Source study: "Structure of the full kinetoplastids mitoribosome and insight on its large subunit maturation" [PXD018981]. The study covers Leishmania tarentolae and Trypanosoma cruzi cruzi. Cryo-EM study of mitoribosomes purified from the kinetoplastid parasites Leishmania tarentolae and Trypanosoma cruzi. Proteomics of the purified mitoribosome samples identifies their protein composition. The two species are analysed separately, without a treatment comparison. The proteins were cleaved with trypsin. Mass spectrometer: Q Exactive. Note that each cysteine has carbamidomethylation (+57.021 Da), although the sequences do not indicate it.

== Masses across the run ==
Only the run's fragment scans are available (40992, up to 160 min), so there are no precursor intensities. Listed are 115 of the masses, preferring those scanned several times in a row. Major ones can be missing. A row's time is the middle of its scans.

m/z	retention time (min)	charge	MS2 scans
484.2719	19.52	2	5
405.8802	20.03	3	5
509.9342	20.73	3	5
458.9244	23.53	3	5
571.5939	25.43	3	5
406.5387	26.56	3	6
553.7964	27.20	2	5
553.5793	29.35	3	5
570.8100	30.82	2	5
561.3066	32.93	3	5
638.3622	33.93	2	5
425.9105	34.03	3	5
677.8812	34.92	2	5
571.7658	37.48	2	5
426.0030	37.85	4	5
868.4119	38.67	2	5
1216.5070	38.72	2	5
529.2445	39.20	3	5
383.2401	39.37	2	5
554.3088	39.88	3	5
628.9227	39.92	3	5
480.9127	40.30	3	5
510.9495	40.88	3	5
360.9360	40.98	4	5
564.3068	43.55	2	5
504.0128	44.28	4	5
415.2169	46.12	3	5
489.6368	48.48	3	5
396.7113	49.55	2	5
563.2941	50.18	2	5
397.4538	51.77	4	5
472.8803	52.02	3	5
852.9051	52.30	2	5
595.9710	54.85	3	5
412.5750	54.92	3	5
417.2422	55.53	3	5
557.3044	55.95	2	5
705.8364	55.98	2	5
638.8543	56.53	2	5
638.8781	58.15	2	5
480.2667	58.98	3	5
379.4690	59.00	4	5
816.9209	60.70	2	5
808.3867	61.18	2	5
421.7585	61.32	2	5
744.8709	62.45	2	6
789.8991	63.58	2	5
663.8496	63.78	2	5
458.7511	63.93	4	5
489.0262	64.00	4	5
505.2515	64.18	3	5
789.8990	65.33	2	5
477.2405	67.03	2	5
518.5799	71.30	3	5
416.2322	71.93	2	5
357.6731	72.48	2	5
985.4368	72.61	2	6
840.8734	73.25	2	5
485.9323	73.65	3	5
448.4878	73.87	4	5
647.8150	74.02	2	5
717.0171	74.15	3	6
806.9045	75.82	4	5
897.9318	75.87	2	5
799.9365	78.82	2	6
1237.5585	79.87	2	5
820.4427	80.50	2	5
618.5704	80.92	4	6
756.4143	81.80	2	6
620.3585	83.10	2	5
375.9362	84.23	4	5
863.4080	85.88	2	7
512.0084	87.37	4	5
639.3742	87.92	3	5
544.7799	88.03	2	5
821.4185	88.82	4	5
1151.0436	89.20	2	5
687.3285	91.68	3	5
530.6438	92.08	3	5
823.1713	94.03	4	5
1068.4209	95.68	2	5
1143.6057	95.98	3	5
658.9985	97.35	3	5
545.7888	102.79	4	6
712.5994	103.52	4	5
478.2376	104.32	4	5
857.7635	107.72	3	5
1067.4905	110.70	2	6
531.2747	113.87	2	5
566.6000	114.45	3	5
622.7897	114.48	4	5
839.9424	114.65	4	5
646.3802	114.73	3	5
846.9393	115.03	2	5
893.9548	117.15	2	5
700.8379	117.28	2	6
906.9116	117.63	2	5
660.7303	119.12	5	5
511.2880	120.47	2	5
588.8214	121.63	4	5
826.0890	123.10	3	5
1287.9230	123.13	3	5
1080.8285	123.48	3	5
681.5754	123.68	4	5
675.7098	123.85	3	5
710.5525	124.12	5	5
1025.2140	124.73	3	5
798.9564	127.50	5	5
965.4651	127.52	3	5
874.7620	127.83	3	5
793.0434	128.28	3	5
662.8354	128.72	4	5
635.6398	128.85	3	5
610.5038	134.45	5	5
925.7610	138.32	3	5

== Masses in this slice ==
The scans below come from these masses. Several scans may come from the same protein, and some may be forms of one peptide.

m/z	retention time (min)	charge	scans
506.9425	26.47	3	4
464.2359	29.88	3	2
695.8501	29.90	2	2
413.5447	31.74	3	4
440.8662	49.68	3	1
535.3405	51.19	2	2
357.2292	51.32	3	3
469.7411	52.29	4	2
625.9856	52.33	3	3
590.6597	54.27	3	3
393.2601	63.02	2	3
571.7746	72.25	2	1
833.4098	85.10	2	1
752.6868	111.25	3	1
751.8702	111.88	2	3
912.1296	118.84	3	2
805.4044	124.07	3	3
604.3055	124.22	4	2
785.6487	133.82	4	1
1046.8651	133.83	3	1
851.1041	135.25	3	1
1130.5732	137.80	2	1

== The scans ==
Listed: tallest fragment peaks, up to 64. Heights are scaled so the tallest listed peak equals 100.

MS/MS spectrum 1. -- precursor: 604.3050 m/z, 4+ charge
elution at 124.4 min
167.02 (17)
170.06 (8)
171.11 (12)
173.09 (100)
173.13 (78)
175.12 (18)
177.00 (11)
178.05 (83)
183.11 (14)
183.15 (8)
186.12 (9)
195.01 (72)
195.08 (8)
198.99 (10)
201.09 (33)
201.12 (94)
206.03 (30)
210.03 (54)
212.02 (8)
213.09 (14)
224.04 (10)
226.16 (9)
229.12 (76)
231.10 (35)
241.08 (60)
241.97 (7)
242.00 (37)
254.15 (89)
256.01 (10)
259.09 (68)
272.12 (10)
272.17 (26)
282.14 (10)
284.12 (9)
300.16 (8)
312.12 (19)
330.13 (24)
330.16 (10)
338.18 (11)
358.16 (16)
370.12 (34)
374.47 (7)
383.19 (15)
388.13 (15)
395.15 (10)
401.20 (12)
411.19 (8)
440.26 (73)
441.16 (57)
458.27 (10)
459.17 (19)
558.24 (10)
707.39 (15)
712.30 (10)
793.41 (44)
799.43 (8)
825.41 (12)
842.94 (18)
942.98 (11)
What each peak is: 440.26: y4, 707.39: y13(2+), 793.41: y15(2+) +GD, 842.94: y16(2+) +V, 942.98: y18(2+) +EA, 173.09: b2 +AT, 401.20: b4 +VE, 254.15: b3-H2O, 383.19: b4-H2O, 272.12: int VGD, 282.14: int EAV-H2O, 300.16: int EAV, 312.12: int EEA-H2O, 330.13: int EEA, 330.16: int TVE, 358.16: int VEE, 370.12: int EEE-H2O, 388.13: int EEE, 459.17: int EEEA
Candidates, best first:
- ATVEEEAVGDLVDRMSSGKPPRA: 0.90
Protein: Uncharacterized protein (LtaPh_0100600, A0A640K7S3)

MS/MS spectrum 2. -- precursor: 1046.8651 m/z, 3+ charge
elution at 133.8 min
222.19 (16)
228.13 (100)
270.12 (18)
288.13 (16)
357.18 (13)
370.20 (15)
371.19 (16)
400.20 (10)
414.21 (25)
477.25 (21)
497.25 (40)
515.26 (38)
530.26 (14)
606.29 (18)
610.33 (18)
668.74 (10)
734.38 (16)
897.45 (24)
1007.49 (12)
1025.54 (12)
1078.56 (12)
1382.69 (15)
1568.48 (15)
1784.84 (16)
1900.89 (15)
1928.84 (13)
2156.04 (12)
What each peak is: 477.25: y4, 606.29: y5 +E, 734.38: y6 +K, 897.45: y7 +Y, 1025.54: y8 +K, 1382.69: y11 +DEL, 1784.84: y15, 228.13: b2 +NI, 414.21: b3 +W, 515.26: b4 +T, 497.25: b4-H2O, 610.33: b5-H2O, 270.12: int WT-H2O, 288.13: int WT, 357.18: int EQV, 371.19: int IEQ, 530.26: int WTIE
Candidates, best first:
- NIWTIEQVAALDSDTVDELKYKEGCLK: 0.90
Protein: Uncharacterized protein (LtaPh_0100600, A0A640K7S3)

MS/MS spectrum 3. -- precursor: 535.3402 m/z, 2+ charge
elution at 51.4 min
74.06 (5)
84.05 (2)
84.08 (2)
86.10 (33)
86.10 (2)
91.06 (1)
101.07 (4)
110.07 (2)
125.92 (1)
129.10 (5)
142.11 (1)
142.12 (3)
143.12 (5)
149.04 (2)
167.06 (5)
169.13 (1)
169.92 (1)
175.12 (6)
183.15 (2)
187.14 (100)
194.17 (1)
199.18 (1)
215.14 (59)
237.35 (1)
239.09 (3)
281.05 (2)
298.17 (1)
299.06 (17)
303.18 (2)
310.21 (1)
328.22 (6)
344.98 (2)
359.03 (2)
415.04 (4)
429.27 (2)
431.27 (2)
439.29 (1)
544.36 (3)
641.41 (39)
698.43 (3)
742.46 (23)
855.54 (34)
What each peak is: 175.12: y1 +R, 303.18: y2 +Q, 431.27: y3 +K, 544.36: y4 +L, 641.41: y5 +P, 742.46: y6 +T, 855.54: y7 +I, 215.14: b2 +TI, 328.22: b3 +I, 429.27: b4 +T, 310.21: b3-H2O, 74.06: a1, 187.14: a2, 84.05: imm Q-NH3, 84.08: imm K-NH3, 86.10: imm L/I, 101.07: imm Q
Candidates, best first:
- TIITPLKQR: 0.99
Protein: Uncharacterized protein (LtaPh_0100600, A0A640K7S3)

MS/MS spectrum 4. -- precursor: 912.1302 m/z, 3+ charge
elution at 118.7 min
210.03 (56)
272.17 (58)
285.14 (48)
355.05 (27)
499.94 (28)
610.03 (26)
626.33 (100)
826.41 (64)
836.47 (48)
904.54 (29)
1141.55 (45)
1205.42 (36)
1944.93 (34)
What each peak is: 272.17: y2 +PR, 626.33: y6, 826.41: y8 +AE, 1141.55: y11 +DSI, 285.14: b2 +FH, 836.47: b7
Candidates, best first:
- FHPIEVLPTAASASTADSIAEGPEAPR: 0.60
- anything else: 0.40
Protein: SET domain-containing protein (LtaPh_2111400, A0A640KFW5), if the peptide is right

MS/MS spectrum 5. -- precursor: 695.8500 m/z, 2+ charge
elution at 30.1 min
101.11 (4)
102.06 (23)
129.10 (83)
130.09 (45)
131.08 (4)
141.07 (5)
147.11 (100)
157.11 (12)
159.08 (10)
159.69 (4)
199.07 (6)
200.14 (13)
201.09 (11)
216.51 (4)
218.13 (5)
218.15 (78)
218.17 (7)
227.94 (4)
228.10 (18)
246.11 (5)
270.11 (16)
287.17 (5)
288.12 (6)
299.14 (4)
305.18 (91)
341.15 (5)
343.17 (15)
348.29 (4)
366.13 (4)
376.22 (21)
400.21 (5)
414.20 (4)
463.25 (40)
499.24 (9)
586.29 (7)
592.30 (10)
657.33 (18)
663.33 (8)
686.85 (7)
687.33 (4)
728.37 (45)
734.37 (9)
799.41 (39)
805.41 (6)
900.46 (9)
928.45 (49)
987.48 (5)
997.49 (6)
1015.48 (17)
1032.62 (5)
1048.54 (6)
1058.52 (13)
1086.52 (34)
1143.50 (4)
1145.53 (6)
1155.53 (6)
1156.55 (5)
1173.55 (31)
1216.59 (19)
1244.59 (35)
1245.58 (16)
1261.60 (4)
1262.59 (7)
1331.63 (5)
What each peak is: 147.11: y1 +K, 218.15: y2 +A, 305.18: y3 +S, 376.22: y4 +A, 463.25: y5 +S, 592.30: y6 +E, 663.33: y7 +A, 734.37: y8 +A, 805.41: y9 +A, 1048.54: y12 +ATA, 343.17: b3 +RGE, 414.20: b4 +A, 586.29: b6 +TA, 657.33: b7 +A, 728.37: b8 +A, 799.41: b9 +A, 400.21: b9(2+), 928.45: b10 +E, 1015.48: b11 +S, 1086.52: b12 +A, 1173.55: b13 +S, 1244.59: b14 +A, 129.10: y1-H2O, 130.09: y1-NH3, 200.14: y2-H2O, 287.17: y3-H2O, 1216.59: y14-H2O, 499.24: b11-H2O(2+), 1155.53: b13-H2O, 900.46: a10, 987.48: a11, 1058.52: a12, 686.85: precursor-H2O(2+), 687.33: precursor-NH3(2+), 131.08: int SA-CO, 141.07: int SA-H2O, 159.08: int SA, 201.09: int EA, 228.10: int SAS-H2O, 246.11: int SAS, 270.11: int AES-H2O, 288.12: int AES, 101.11: imm K, 102.06: imm E
Candidates, best first:
- RGEATAAAAESASAK: 0.99
Protein: Uncharacterized protein (LtaPh_0100600, A0A640K7S3)

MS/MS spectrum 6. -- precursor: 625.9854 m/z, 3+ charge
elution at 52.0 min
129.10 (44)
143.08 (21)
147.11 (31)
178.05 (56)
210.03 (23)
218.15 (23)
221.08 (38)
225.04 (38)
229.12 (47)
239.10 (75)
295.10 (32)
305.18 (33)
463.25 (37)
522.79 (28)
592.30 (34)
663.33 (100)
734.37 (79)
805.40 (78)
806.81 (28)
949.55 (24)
Relative to scan 5, the neutral mass is about 485.25 Da heavier. Recurring here: scan 5's y1, y2, y3, y5, y6, y7, y8 and y9.
What each peak is: 147.11: y1 +K, 218.15: y2 +A, 305.18: y3 +S, 463.25: y5 +SA, 592.30: y6 +E, 663.33: y7 +A, 734.37: y8 +A, 805.40: y9 +A, 229.12: b2 +LD, 129.10: y1-H2O, 143.08: int AA
Candidates, best first:
- LDEKRGEATAAAAESASAK: 0.99
Protein: Uncharacterized protein (LtaPh_0100600, A0A640K7S3)

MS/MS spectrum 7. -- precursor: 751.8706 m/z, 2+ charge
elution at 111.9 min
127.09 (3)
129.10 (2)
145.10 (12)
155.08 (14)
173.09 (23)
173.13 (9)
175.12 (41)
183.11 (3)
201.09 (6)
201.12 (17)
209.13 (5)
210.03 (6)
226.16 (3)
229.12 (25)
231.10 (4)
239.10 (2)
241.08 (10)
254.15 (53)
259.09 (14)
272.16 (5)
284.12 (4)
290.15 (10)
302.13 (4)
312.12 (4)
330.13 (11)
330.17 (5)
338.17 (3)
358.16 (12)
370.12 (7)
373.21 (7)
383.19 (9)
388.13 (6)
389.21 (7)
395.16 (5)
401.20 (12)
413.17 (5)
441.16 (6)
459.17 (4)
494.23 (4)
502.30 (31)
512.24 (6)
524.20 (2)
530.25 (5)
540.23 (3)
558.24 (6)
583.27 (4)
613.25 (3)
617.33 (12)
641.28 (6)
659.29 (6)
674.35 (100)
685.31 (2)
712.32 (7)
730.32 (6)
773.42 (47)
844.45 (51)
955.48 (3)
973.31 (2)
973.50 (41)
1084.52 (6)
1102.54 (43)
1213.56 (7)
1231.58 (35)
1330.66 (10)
What each peak is: 175.12: y1 +R, 290.15: y2 +D, 389.21: y3 +V, 502.30: y4 +L, 617.33: y5 +D, 674.35: y6 +G, 773.42: y7 +V, 844.45: y8 +A, 973.50: y9 +E, 1102.54: y10 +E, 1231.58: y11 +E, 1330.66: y12 +V, 173.09: b2 +AT, 272.16: b3 +V, 401.20: b4 +E, 530.25: b5 +E, 659.29: b6 +E, 730.32: b7 +A, 955.48: y9-H2O, 1213.56: y11-H2O, 155.08: b2-H2O, 254.15: b3-H2O, 383.19: b4-H2O, 512.24: b5-H2O, 641.28: b6-H2O, 712.32: b7-H2O, 145.10: a2, 373.21: a4, 173.13: int TV-CO, 183.11: int TV-H2O, 201.09: int EA, 201.12: int TV, 229.12: int VE, 231.10: int EE-CO, 241.08: int EE-H2O, 259.09: int EE, 312.12: int EEA-H2O, 330.13: int EEA, 330.17: int TVE, 358.16: int VEE, 370.12: int EEE-H2O, 388.13: int EEE, 459.17: int EEEA
Candidates, best first:
- ATVEEEAVGDLVDR: 0.99
Protein: Uncharacterized protein (LtaPh_0100600, A0A640K7S3)

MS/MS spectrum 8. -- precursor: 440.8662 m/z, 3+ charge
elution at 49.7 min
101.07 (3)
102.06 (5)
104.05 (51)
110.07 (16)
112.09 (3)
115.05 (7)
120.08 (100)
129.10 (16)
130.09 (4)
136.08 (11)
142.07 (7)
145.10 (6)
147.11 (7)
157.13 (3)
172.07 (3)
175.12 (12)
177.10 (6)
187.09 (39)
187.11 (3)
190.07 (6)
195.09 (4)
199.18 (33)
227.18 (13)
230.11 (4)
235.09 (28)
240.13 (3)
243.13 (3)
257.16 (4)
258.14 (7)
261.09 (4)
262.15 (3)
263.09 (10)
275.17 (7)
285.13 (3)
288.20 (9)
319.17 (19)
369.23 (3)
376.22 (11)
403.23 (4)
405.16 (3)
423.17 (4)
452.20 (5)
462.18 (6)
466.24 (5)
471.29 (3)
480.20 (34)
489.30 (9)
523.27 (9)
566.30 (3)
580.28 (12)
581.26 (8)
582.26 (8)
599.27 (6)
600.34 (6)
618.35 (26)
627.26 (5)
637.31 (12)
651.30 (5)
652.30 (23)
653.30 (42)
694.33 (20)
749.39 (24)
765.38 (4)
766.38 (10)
What each peak is: 175.12: y1 +R, 262.15: y2 +S, 319.17: y3 +G, 466.24: y4 +F, 523.27: y5 +G, 580.28: y6 +G, 637.31: y7 +G, 694.33: y8 +G, 195.09: b2 +HG, 423.17: b6, 480.20: b7 +G, 627.26: b8 +F, 405.16: b6-H2O, 462.18: b7-H2O, 452.20: a7, 599.27: a8, 172.07: int GGG, 110.07: imm H, 112.09: imm R-NH3, 120.08: imm F
Candidates, best first:
- HGGGGGGFGGGGFGSR: 0.99
Protein: Keratin, type II cytoskeletal 2 epidermal (KRT2, P35908, Homo sapiens) (or a close relative), a common contaminant
Probable second peptide in the scan: MMELTQK [z=2] - 147.11: y1, 263.09: b2, 275.17: y2, 376.22: y3, 489.30: y4, 618.35: y5, 749.39: y6

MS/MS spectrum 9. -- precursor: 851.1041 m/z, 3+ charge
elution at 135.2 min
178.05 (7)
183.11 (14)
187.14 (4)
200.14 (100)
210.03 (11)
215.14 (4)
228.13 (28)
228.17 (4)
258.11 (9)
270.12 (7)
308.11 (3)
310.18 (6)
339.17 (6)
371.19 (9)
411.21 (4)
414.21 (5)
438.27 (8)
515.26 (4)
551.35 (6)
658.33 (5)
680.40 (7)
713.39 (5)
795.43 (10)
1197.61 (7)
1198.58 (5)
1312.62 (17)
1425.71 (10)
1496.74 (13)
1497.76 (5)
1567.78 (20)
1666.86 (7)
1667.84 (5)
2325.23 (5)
Compared with scan 2, this peptide measures about 587.28 Da lighter. Shared peaks include that scan's b2, b3 and b4. Shifted by that mass: scan 2's y7 to 310.18 (y2 here).
What each peak is: 310.18: y2 +YK, 438.27: y3 +K, 551.35: y4 +L, 680.40: y5 +E, 795.43: y6 +D, 1197.61: y10, 1312.62: y11 +D, 1425.71: y12 +L, 1496.74: y13 +A, 1567.78: y14 +A, 1666.86: y15 +V, 228.13: b2 +NI, 414.21: b3 +W, 515.26: b4 +T, 200.14: a2, 187.14: int TI-CO, 215.14: int TI, 258.11: int EQ, 371.19: int IEQ
Candidates, best first:
- NIWTIEQVAALDSDTVDELKYK: 0.99
Protein: Uncharacterized protein (LtaPh_0100600, A0A640K7S3)

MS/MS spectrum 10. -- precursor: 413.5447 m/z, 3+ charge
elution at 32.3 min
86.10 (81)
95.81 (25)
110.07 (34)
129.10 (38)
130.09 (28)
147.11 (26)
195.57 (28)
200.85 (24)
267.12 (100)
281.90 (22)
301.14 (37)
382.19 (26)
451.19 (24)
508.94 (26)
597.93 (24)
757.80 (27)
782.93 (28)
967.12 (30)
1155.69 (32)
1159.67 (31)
What each peak is: no ion series assigned
Candidates, best first: unassigned

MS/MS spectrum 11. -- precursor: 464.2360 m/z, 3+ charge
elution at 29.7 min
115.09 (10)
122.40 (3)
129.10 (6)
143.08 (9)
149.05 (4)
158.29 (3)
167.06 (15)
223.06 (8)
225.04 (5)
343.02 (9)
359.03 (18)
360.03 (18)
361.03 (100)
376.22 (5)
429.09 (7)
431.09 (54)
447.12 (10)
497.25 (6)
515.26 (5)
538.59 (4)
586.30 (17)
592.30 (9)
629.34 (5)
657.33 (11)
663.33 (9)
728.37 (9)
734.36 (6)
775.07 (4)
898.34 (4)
Same neutral mass as scan 5, in a different charge state and at about the same time. The peaks in common include scan 5's b6, b7, b8, y4, y6, y7 and y8.
What each peak is: 376.22: y4, 592.30: y6 +ES, 663.33: y7 +A, 734.36: y8 +A, 515.26: b5, 586.30: b6 +A, 657.33: b7 +A, 728.37: b8 +A, 129.10: y1-H2O, 497.25: b5-H2O, 629.34: a7
Candidates, best first:
- RGEATAAAAESASAK: 0.90
Protein: Uncharacterized protein (LtaPh_0100600, A0A640K7S3)

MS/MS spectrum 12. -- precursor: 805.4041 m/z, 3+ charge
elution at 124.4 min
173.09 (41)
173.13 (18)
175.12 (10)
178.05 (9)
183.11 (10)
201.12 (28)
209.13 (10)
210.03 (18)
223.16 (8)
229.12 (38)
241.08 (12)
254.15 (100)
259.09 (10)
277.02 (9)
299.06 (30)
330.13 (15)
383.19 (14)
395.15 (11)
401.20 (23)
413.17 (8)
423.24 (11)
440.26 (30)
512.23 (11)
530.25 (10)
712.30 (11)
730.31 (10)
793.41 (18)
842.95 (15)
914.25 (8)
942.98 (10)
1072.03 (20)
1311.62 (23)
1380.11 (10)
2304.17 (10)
Same neutral mass as scan 1, at another charge and at about the same time. Shared peaks include that scan's b2, b4, y4, y15(2+), y16(2+) and y18(2+).
What each peak is: 440.26: y4, 793.41: y15(2+), 842.95: y16(2+) +V, 942.98: y18(2+) +EA, 1072.03: y20(2+) +EE, 173.09: b2 +AT, 401.20: b4 +VE, 530.25: b5 +E, 423.24: y4-NH3, 254.15: b3-H2O, 383.19: b4-H2O, 512.23: b5-H2O, 173.13: int TV-CO, 183.11: int TV-H2O, 201.12: int TV, 229.12: int VE, 241.08: int EE-H2O, 259.09: int EE, 330.13: int EEA
Candidates, best first:
- ATVEEEAVGDLVDRMSSGKPPRA: 0.90
Protein: Uncharacterized protein (LtaPh_0100600, A0A640K7S3)

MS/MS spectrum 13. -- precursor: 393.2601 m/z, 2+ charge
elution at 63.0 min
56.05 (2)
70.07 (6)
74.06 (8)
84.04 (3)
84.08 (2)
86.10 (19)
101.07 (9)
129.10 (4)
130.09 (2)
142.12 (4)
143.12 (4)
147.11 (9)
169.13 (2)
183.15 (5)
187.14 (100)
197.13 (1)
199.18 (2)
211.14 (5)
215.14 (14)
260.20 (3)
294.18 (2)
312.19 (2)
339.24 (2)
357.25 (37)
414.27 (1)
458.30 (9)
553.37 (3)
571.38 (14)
Relative to scan 3, this peptide measures about 284.16 Da lighter. The peaks in common include scan 3's b2. Shifted by that mass: scan 3's y3 to 147.11 (y1 here), y4 to 260.20 (y2 here), y5 to 357.25 (y3 here), y6 to 458.30 (y4 here), y7 to 571.38 (y5 here).
What each peak is: 147.11: y1 +K, 260.20: y2 +L, 357.25: y3 +P, 458.30: y4 +T, 571.38: y5 +I, 215.14: b2 +TI, 129.10: y1-H2O, 130.09: y1-NH3, 339.24: y3-H2O, 553.37: y5-H2O, 197.13: b2-H2O, 74.06: a1, 187.14: a2, 183.15: int PL-CO, 211.14: int PL, 294.18: int ITP-H2O, 312.19: int ITP, 70.07: imm P, 84.08: imm K-NH3, 86.10: imm L/I
Candidates, best first:
- TIITPLK: 0.99
Protein: Uncharacterized protein (LtaPh_0100600, A0A640K7S3)

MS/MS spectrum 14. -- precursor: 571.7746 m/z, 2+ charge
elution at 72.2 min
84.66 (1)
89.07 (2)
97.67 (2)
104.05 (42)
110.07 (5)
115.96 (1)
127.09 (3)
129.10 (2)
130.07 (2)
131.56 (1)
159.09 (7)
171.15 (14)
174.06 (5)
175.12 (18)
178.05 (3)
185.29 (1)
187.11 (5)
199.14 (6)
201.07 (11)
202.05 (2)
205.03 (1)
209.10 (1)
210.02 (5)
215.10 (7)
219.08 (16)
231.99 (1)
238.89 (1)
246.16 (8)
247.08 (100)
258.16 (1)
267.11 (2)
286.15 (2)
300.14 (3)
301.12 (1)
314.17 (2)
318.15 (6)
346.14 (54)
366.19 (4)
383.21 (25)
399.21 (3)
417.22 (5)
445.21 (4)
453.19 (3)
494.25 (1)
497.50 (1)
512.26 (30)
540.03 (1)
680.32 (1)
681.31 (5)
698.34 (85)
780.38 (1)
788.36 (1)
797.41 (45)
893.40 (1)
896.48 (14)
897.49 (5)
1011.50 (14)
What each peak is: 175.12: y1 +R, 246.16: y2 +A, 383.21: y3 +H, 512.26: y4 +E, 698.34: y5 +W, 797.41: y6 +V, 399.21: y6(2+), 896.48: y7 +V, 1011.50: y8 +D, 247.08: b2 +MD, 346.14: b3 +V, 445.21: b4 +V, 366.19: y3-NH3, 494.25: y4-H2O, 681.31: y5-NH3, 780.38: y6-NH3, 219.08: a2, 318.15: a3, 417.22: a4, 171.15: int VV-CO, 187.11: int DV-CO, 199.14: int VV, 209.10: int HA, 215.10: int DV, 258.16: int VW-CO, 267.11: int EH, 286.15: int VW, 314.17: int DVV, 453.19: int WEH, 104.05: imm M, 110.07: imm H, 159.09: imm W
Candidates, best first:
- MDVVWEHAR: 0.99
Protein: Uncharacterized protein (LtaPh_0100600, A0A640K7S3)

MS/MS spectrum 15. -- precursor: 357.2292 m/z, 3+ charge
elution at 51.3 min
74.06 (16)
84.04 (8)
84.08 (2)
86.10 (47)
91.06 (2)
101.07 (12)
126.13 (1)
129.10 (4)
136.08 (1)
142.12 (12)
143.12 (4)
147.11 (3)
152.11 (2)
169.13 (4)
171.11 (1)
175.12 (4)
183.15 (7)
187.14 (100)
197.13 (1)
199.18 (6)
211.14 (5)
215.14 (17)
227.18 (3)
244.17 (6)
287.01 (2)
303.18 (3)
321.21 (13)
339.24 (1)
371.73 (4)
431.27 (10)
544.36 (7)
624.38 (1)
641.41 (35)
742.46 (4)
The same neutral mass as scan 3, at another charge and at about the same time. The peaks in common include that scan's b2, y1, y2, y3, y4, y5 and y6.
What each peak is: 175.12: y1 +R, 303.18: y2 +Q, 431.27: y3 +K, 544.36: y4 +L, 641.41: y5 +P, 321.21: y5(2+), 742.46: y6 +T, 371.73: y6(2+), 215.14: b2 +TI, 624.38: y5-NH3, 197.13: b2-H2O, 74.06: a1, 187.14: a2, 183.15: int PL-CO, 199.18: int II-CO, 211.14: int PL, 227.18: int II, 339.24: int PLK, 84.04: imm Q-NH3, 84.08: imm K-NH3, 86.10: imm L/I, 101.07: imm Q
Candidates, best first:
- TIITPLKQR: 0.99
Protein: Uncharacterized protein (LtaPh_0100600, A0A640K7S3)

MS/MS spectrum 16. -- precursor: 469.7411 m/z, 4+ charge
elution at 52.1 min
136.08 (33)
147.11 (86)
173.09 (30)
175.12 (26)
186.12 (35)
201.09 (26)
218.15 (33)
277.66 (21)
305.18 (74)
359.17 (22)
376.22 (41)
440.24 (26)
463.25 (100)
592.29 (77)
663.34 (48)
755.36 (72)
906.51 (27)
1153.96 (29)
Same neutral mass as scan 6, in a different charge state and at about the same time. The peaks in common include that scan's y1, y2, y3, y5, y6 and y7.
What each peak is: 147.11: y1 +K, 218.15: y2 +A, 305.18: y3 +S, 376.22: y4 +A, 463.25: y5 +S, 592.29: y6 +E, 663.34: y7 +A, 173.09: int AT, 201.09: int EA
Candidates, best first:
- LDEKRGEATAAAAESASAK: 0.90
Protein: Uncharacterized protein (LtaPh_0100600, A0A640K7S3)

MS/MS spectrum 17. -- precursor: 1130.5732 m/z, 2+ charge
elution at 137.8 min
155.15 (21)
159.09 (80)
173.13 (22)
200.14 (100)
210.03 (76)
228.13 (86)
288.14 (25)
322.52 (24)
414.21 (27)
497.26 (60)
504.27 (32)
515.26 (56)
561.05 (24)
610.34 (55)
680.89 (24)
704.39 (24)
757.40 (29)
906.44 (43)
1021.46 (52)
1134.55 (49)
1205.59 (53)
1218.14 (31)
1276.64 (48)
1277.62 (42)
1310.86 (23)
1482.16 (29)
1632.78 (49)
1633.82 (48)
Compared with scan 9, the neutral mass is about 291.16 Da lighter. Recurring here: that scan's b2, b3 and b4. Shifted by that mass: that scan's y6 to 504.27 (y4 here), y10 to 906.44 (y8 here), y11 to 1021.46 (y9 here), y12 to 1134.55 (y10 here), y13 to 1205.59 (y11 here).
What each peak is: 504.27: y4, 704.39: y6 +TV, 906.44: y8 +SD, 1021.46: y9 +D, 1134.55: y10 +L, 1205.59: y11 +A, 1276.64: y12 +A, 1632.78: y15 +EQV, 228.13: b2 +NI, 414.21: b3 +W, 515.26: b4 +T, 757.40: b6 +IE, 497.26: b4-H2O, 610.34: b5-H2O, 200.14: a2, 288.14: int WT, 159.09: imm W
Candidates, best first:
- NIWTIEQVAALDSDTVDELK: 0.99
Protein: Uncharacterized protein (LtaPh_0100600, A0A640K7S3)

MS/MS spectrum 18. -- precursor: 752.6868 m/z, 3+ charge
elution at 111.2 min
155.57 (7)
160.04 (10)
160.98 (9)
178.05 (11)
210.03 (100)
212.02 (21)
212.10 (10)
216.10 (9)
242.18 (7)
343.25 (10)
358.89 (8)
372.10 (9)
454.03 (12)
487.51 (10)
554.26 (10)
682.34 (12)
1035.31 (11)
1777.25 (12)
What each peak is: 682.34: y5
Candidates, best first:
- TSQNSELNNMQDLVEDYKK: 0.60
- anything else: 0.40
Protein: Keratin, type II cytoskeletal 2 epidermal (KRT2, P35908, Homo sapiens) (or a close relative), a common contaminant, if the peptide is right

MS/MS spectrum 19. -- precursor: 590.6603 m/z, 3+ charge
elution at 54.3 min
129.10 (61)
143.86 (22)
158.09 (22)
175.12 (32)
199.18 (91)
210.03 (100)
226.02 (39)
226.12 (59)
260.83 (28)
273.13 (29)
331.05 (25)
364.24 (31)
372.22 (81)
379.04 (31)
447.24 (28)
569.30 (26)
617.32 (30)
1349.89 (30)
What each peak is: no ion series assigned
Candidates, best first: no confident match

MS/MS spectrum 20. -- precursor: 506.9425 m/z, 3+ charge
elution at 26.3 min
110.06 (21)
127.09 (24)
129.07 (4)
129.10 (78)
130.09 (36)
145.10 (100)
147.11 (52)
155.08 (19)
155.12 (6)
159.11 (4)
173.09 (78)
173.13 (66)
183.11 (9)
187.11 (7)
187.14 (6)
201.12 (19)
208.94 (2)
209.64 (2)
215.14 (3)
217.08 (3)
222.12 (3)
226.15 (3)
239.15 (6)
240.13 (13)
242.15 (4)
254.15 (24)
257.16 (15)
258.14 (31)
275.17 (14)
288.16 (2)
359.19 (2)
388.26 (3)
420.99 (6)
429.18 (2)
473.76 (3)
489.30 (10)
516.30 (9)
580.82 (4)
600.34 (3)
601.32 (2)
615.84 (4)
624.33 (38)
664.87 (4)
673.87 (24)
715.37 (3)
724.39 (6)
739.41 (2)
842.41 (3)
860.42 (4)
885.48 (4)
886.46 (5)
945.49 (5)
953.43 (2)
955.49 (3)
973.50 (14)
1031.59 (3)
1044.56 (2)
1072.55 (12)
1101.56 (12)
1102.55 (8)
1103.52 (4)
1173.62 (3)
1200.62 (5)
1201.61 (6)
What each peak is: 147.11: y1 +K, 275.17: y2 +Q, 388.26: y3 +L, 489.30: y4 +T, 1031.59: y8, 516.30: y8(2+), 580.82: y9(2+) +E, 624.33: y10(2+) +S, 673.87: y11(2+) +V, 724.39: y12(2+) +T, 173.09: b2 +AT, 359.19: b4 +VS, 129.10: y1-H2O, 130.09: y1-NH3, 257.16: y2-H2O, 258.14: y2-NH3, 600.34: y5-H2O, 601.32: y5-NH3, 885.48: y7-H2O, 886.46: y7-NH3, 664.87: y11-H2O(2+), 155.08: b2-H2O, 254.15: b3-H2O, 145.10: a2, 159.11: int VS-CO, 173.13: int TV-CO, 183.11: int TV-H2O, 187.11: int VS, 187.14: int TL-CO, 201.12: int TV, 215.14: int TL, 217.08: int SE, 242.15: int LQ, 288.16: int TVS
Candidates, best first:
- ATVSEKREETLQK: 0.99
Protein: Uncharacterized protein (LtaPh_0100600, A0A640K7S3)

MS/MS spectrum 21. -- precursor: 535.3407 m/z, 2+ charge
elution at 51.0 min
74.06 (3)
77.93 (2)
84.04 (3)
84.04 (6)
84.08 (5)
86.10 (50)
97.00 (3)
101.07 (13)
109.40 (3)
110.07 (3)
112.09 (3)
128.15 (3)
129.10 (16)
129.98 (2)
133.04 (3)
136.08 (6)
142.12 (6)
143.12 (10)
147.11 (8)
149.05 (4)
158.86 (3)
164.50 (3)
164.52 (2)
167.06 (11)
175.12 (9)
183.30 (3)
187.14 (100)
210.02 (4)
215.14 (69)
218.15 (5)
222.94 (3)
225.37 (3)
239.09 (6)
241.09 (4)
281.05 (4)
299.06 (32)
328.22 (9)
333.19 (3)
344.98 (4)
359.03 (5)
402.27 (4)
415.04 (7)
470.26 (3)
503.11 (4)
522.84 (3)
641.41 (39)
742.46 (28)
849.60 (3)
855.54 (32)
The same precursor as scan 3 and at about the same time. Recurring here: scan 3's b2, b3, y1, y5, y6 and y7.
What each peak is: 175.12: y1 +R, 641.41: y5, 742.46: y6 +T, 855.54: y7 +I, 215.14: b2 +TI, 328.22: b3 +I, 74.06: a1, 187.14: a2, 84.04: imm Q-NH3, 84.08: imm K-NH3, 86.10: imm L/I, 101.07: imm Q, 112.09: imm R-NH3
Candidates, best first:
- TIITPLKQR: 0.95
Protein: Uncharacterized protein (LtaPh_0100600, A0A640K7S3)

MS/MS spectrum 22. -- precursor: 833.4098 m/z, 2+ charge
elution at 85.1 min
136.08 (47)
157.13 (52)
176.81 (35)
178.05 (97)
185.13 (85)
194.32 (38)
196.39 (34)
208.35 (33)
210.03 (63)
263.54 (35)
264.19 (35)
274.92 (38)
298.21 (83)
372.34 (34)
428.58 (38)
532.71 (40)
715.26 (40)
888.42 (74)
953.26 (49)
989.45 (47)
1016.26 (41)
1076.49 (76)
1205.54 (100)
What each peak is: 888.42: y9, 989.45: y10 +T, 1076.49: y11 +S, 1205.54: y12 +E, 185.13: b2 +IA, 298.21: b3 +L, 157.13: a2, 136.08: imm Y
Candidates, best first:
- IALYESTGDVDAAGQR: 0.90
Protein: SET domain-containing protein (LtaPh_2111400, A0A640KFW5)

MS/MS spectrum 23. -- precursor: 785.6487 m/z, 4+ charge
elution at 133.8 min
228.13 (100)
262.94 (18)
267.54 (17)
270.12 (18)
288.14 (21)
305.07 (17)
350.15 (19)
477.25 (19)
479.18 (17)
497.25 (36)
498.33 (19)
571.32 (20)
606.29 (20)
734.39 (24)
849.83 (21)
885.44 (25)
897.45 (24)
What each peak is: 477.25: y4, 606.29: y5 +E, 734.39: y6 +K, 897.45: y7 +Y, 228.13: b2 +NI, 885.44: b7, 497.25: b4-H2O, 270.12: int WT-H2O, 288.14: int WT
Candidates, best first:
- NIWTIEQVAALDSDTVDELKYKEGCLK selected as M+1: 0.60
- anything else: 0.40
Protein: Uncharacterized protein (LtaPh_0100600, A0A640K7S3), if the peptide is right

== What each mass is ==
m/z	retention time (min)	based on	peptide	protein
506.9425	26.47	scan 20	ATVSEKREETLQK	Uncharacterized protein (A0A640K7S3)
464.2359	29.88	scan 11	RGEATAAAAESASAK	Uncharacterized protein (A0A640K7S3)
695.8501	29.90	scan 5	RGEATAAAAESASAK	Uncharacterized protein (A0A640K7S3)
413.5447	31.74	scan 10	unknown	-
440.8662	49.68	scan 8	HGGGGGGFGGGGFGSR	KRT2 of Homo sapiens (or a close relative), a contaminant
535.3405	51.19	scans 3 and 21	TIITPLKQR	Uncharacterized protein (A0A640K7S3)
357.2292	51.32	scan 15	TIITPLKQR	Uncharacterized protein (A0A640K7S3)
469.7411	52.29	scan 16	LDEKRGEATAAAAESASAK	Uncharacterized protein (A0A640K7S3)
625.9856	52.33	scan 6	LDEKRGEATAAAAESASAK	Uncharacterized protein (A0A640K7S3)
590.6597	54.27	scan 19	unknown	-
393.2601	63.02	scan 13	TIITPLK	Uncharacterized protein (A0A640K7S3)
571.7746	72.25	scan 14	MDVVWEHAR	Uncharacterized protein (A0A640K7S3)
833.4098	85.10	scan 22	IALYESTGDVDAAGQR	SET domain-containing protein (A0A640KFW5)
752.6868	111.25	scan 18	TSQNSELNNMQDLVEDYKK (uncertain)	KRT2 of Homo sapiens (or a close relative), a contaminant, if the peptide is right
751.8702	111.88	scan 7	ATVEEEAVGDLVDR	Uncharacterized protein (A0A640K7S3)
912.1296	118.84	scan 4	FHPIEVLPTAASASTADSIAEGPEAPR (uncertain)	SET domain-containing protein (A0A640KFW5), if the peptide is right
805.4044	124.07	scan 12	ATVEEEAVGDLVDRMSSGKPPRA	Uncharacterized protein (A0A640K7S3)
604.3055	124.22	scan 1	ATVEEEAVGDLVDRMSSGKPPRA	Uncharacterized protein (A0A640K7S3)
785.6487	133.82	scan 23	NIWTIEQVAALDSDTVDELKYKEGCLK selected as M+1 (uncertain)	Uncharacterized protein (A0A640K7S3), if the peptide is right
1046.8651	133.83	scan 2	NIWTIEQVAALDSDTVDELKYKEGCLK	Uncharacterized protein (A0A640K7S3)
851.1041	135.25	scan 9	NIWTIEQVAALDSDTVDELKYK	Uncharacterized protein (A0A640K7S3)
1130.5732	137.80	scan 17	NIWTIEQVAALDSDTVDELK	Uncharacterized protein (A0A640K7S3)

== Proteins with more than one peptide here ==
- Scans 1, 2, 3, 5, 6, 7, 9, 11, 12, 13, 14, 15, 16, 17, 20 and 21: 11 peptides of Uncharacterized protein (LtaPh_0100600, A0A640K7S3). These scans cover residues 94-138, 173-185 and 201-242 of its 242 residues. Scan 23 may belong here too.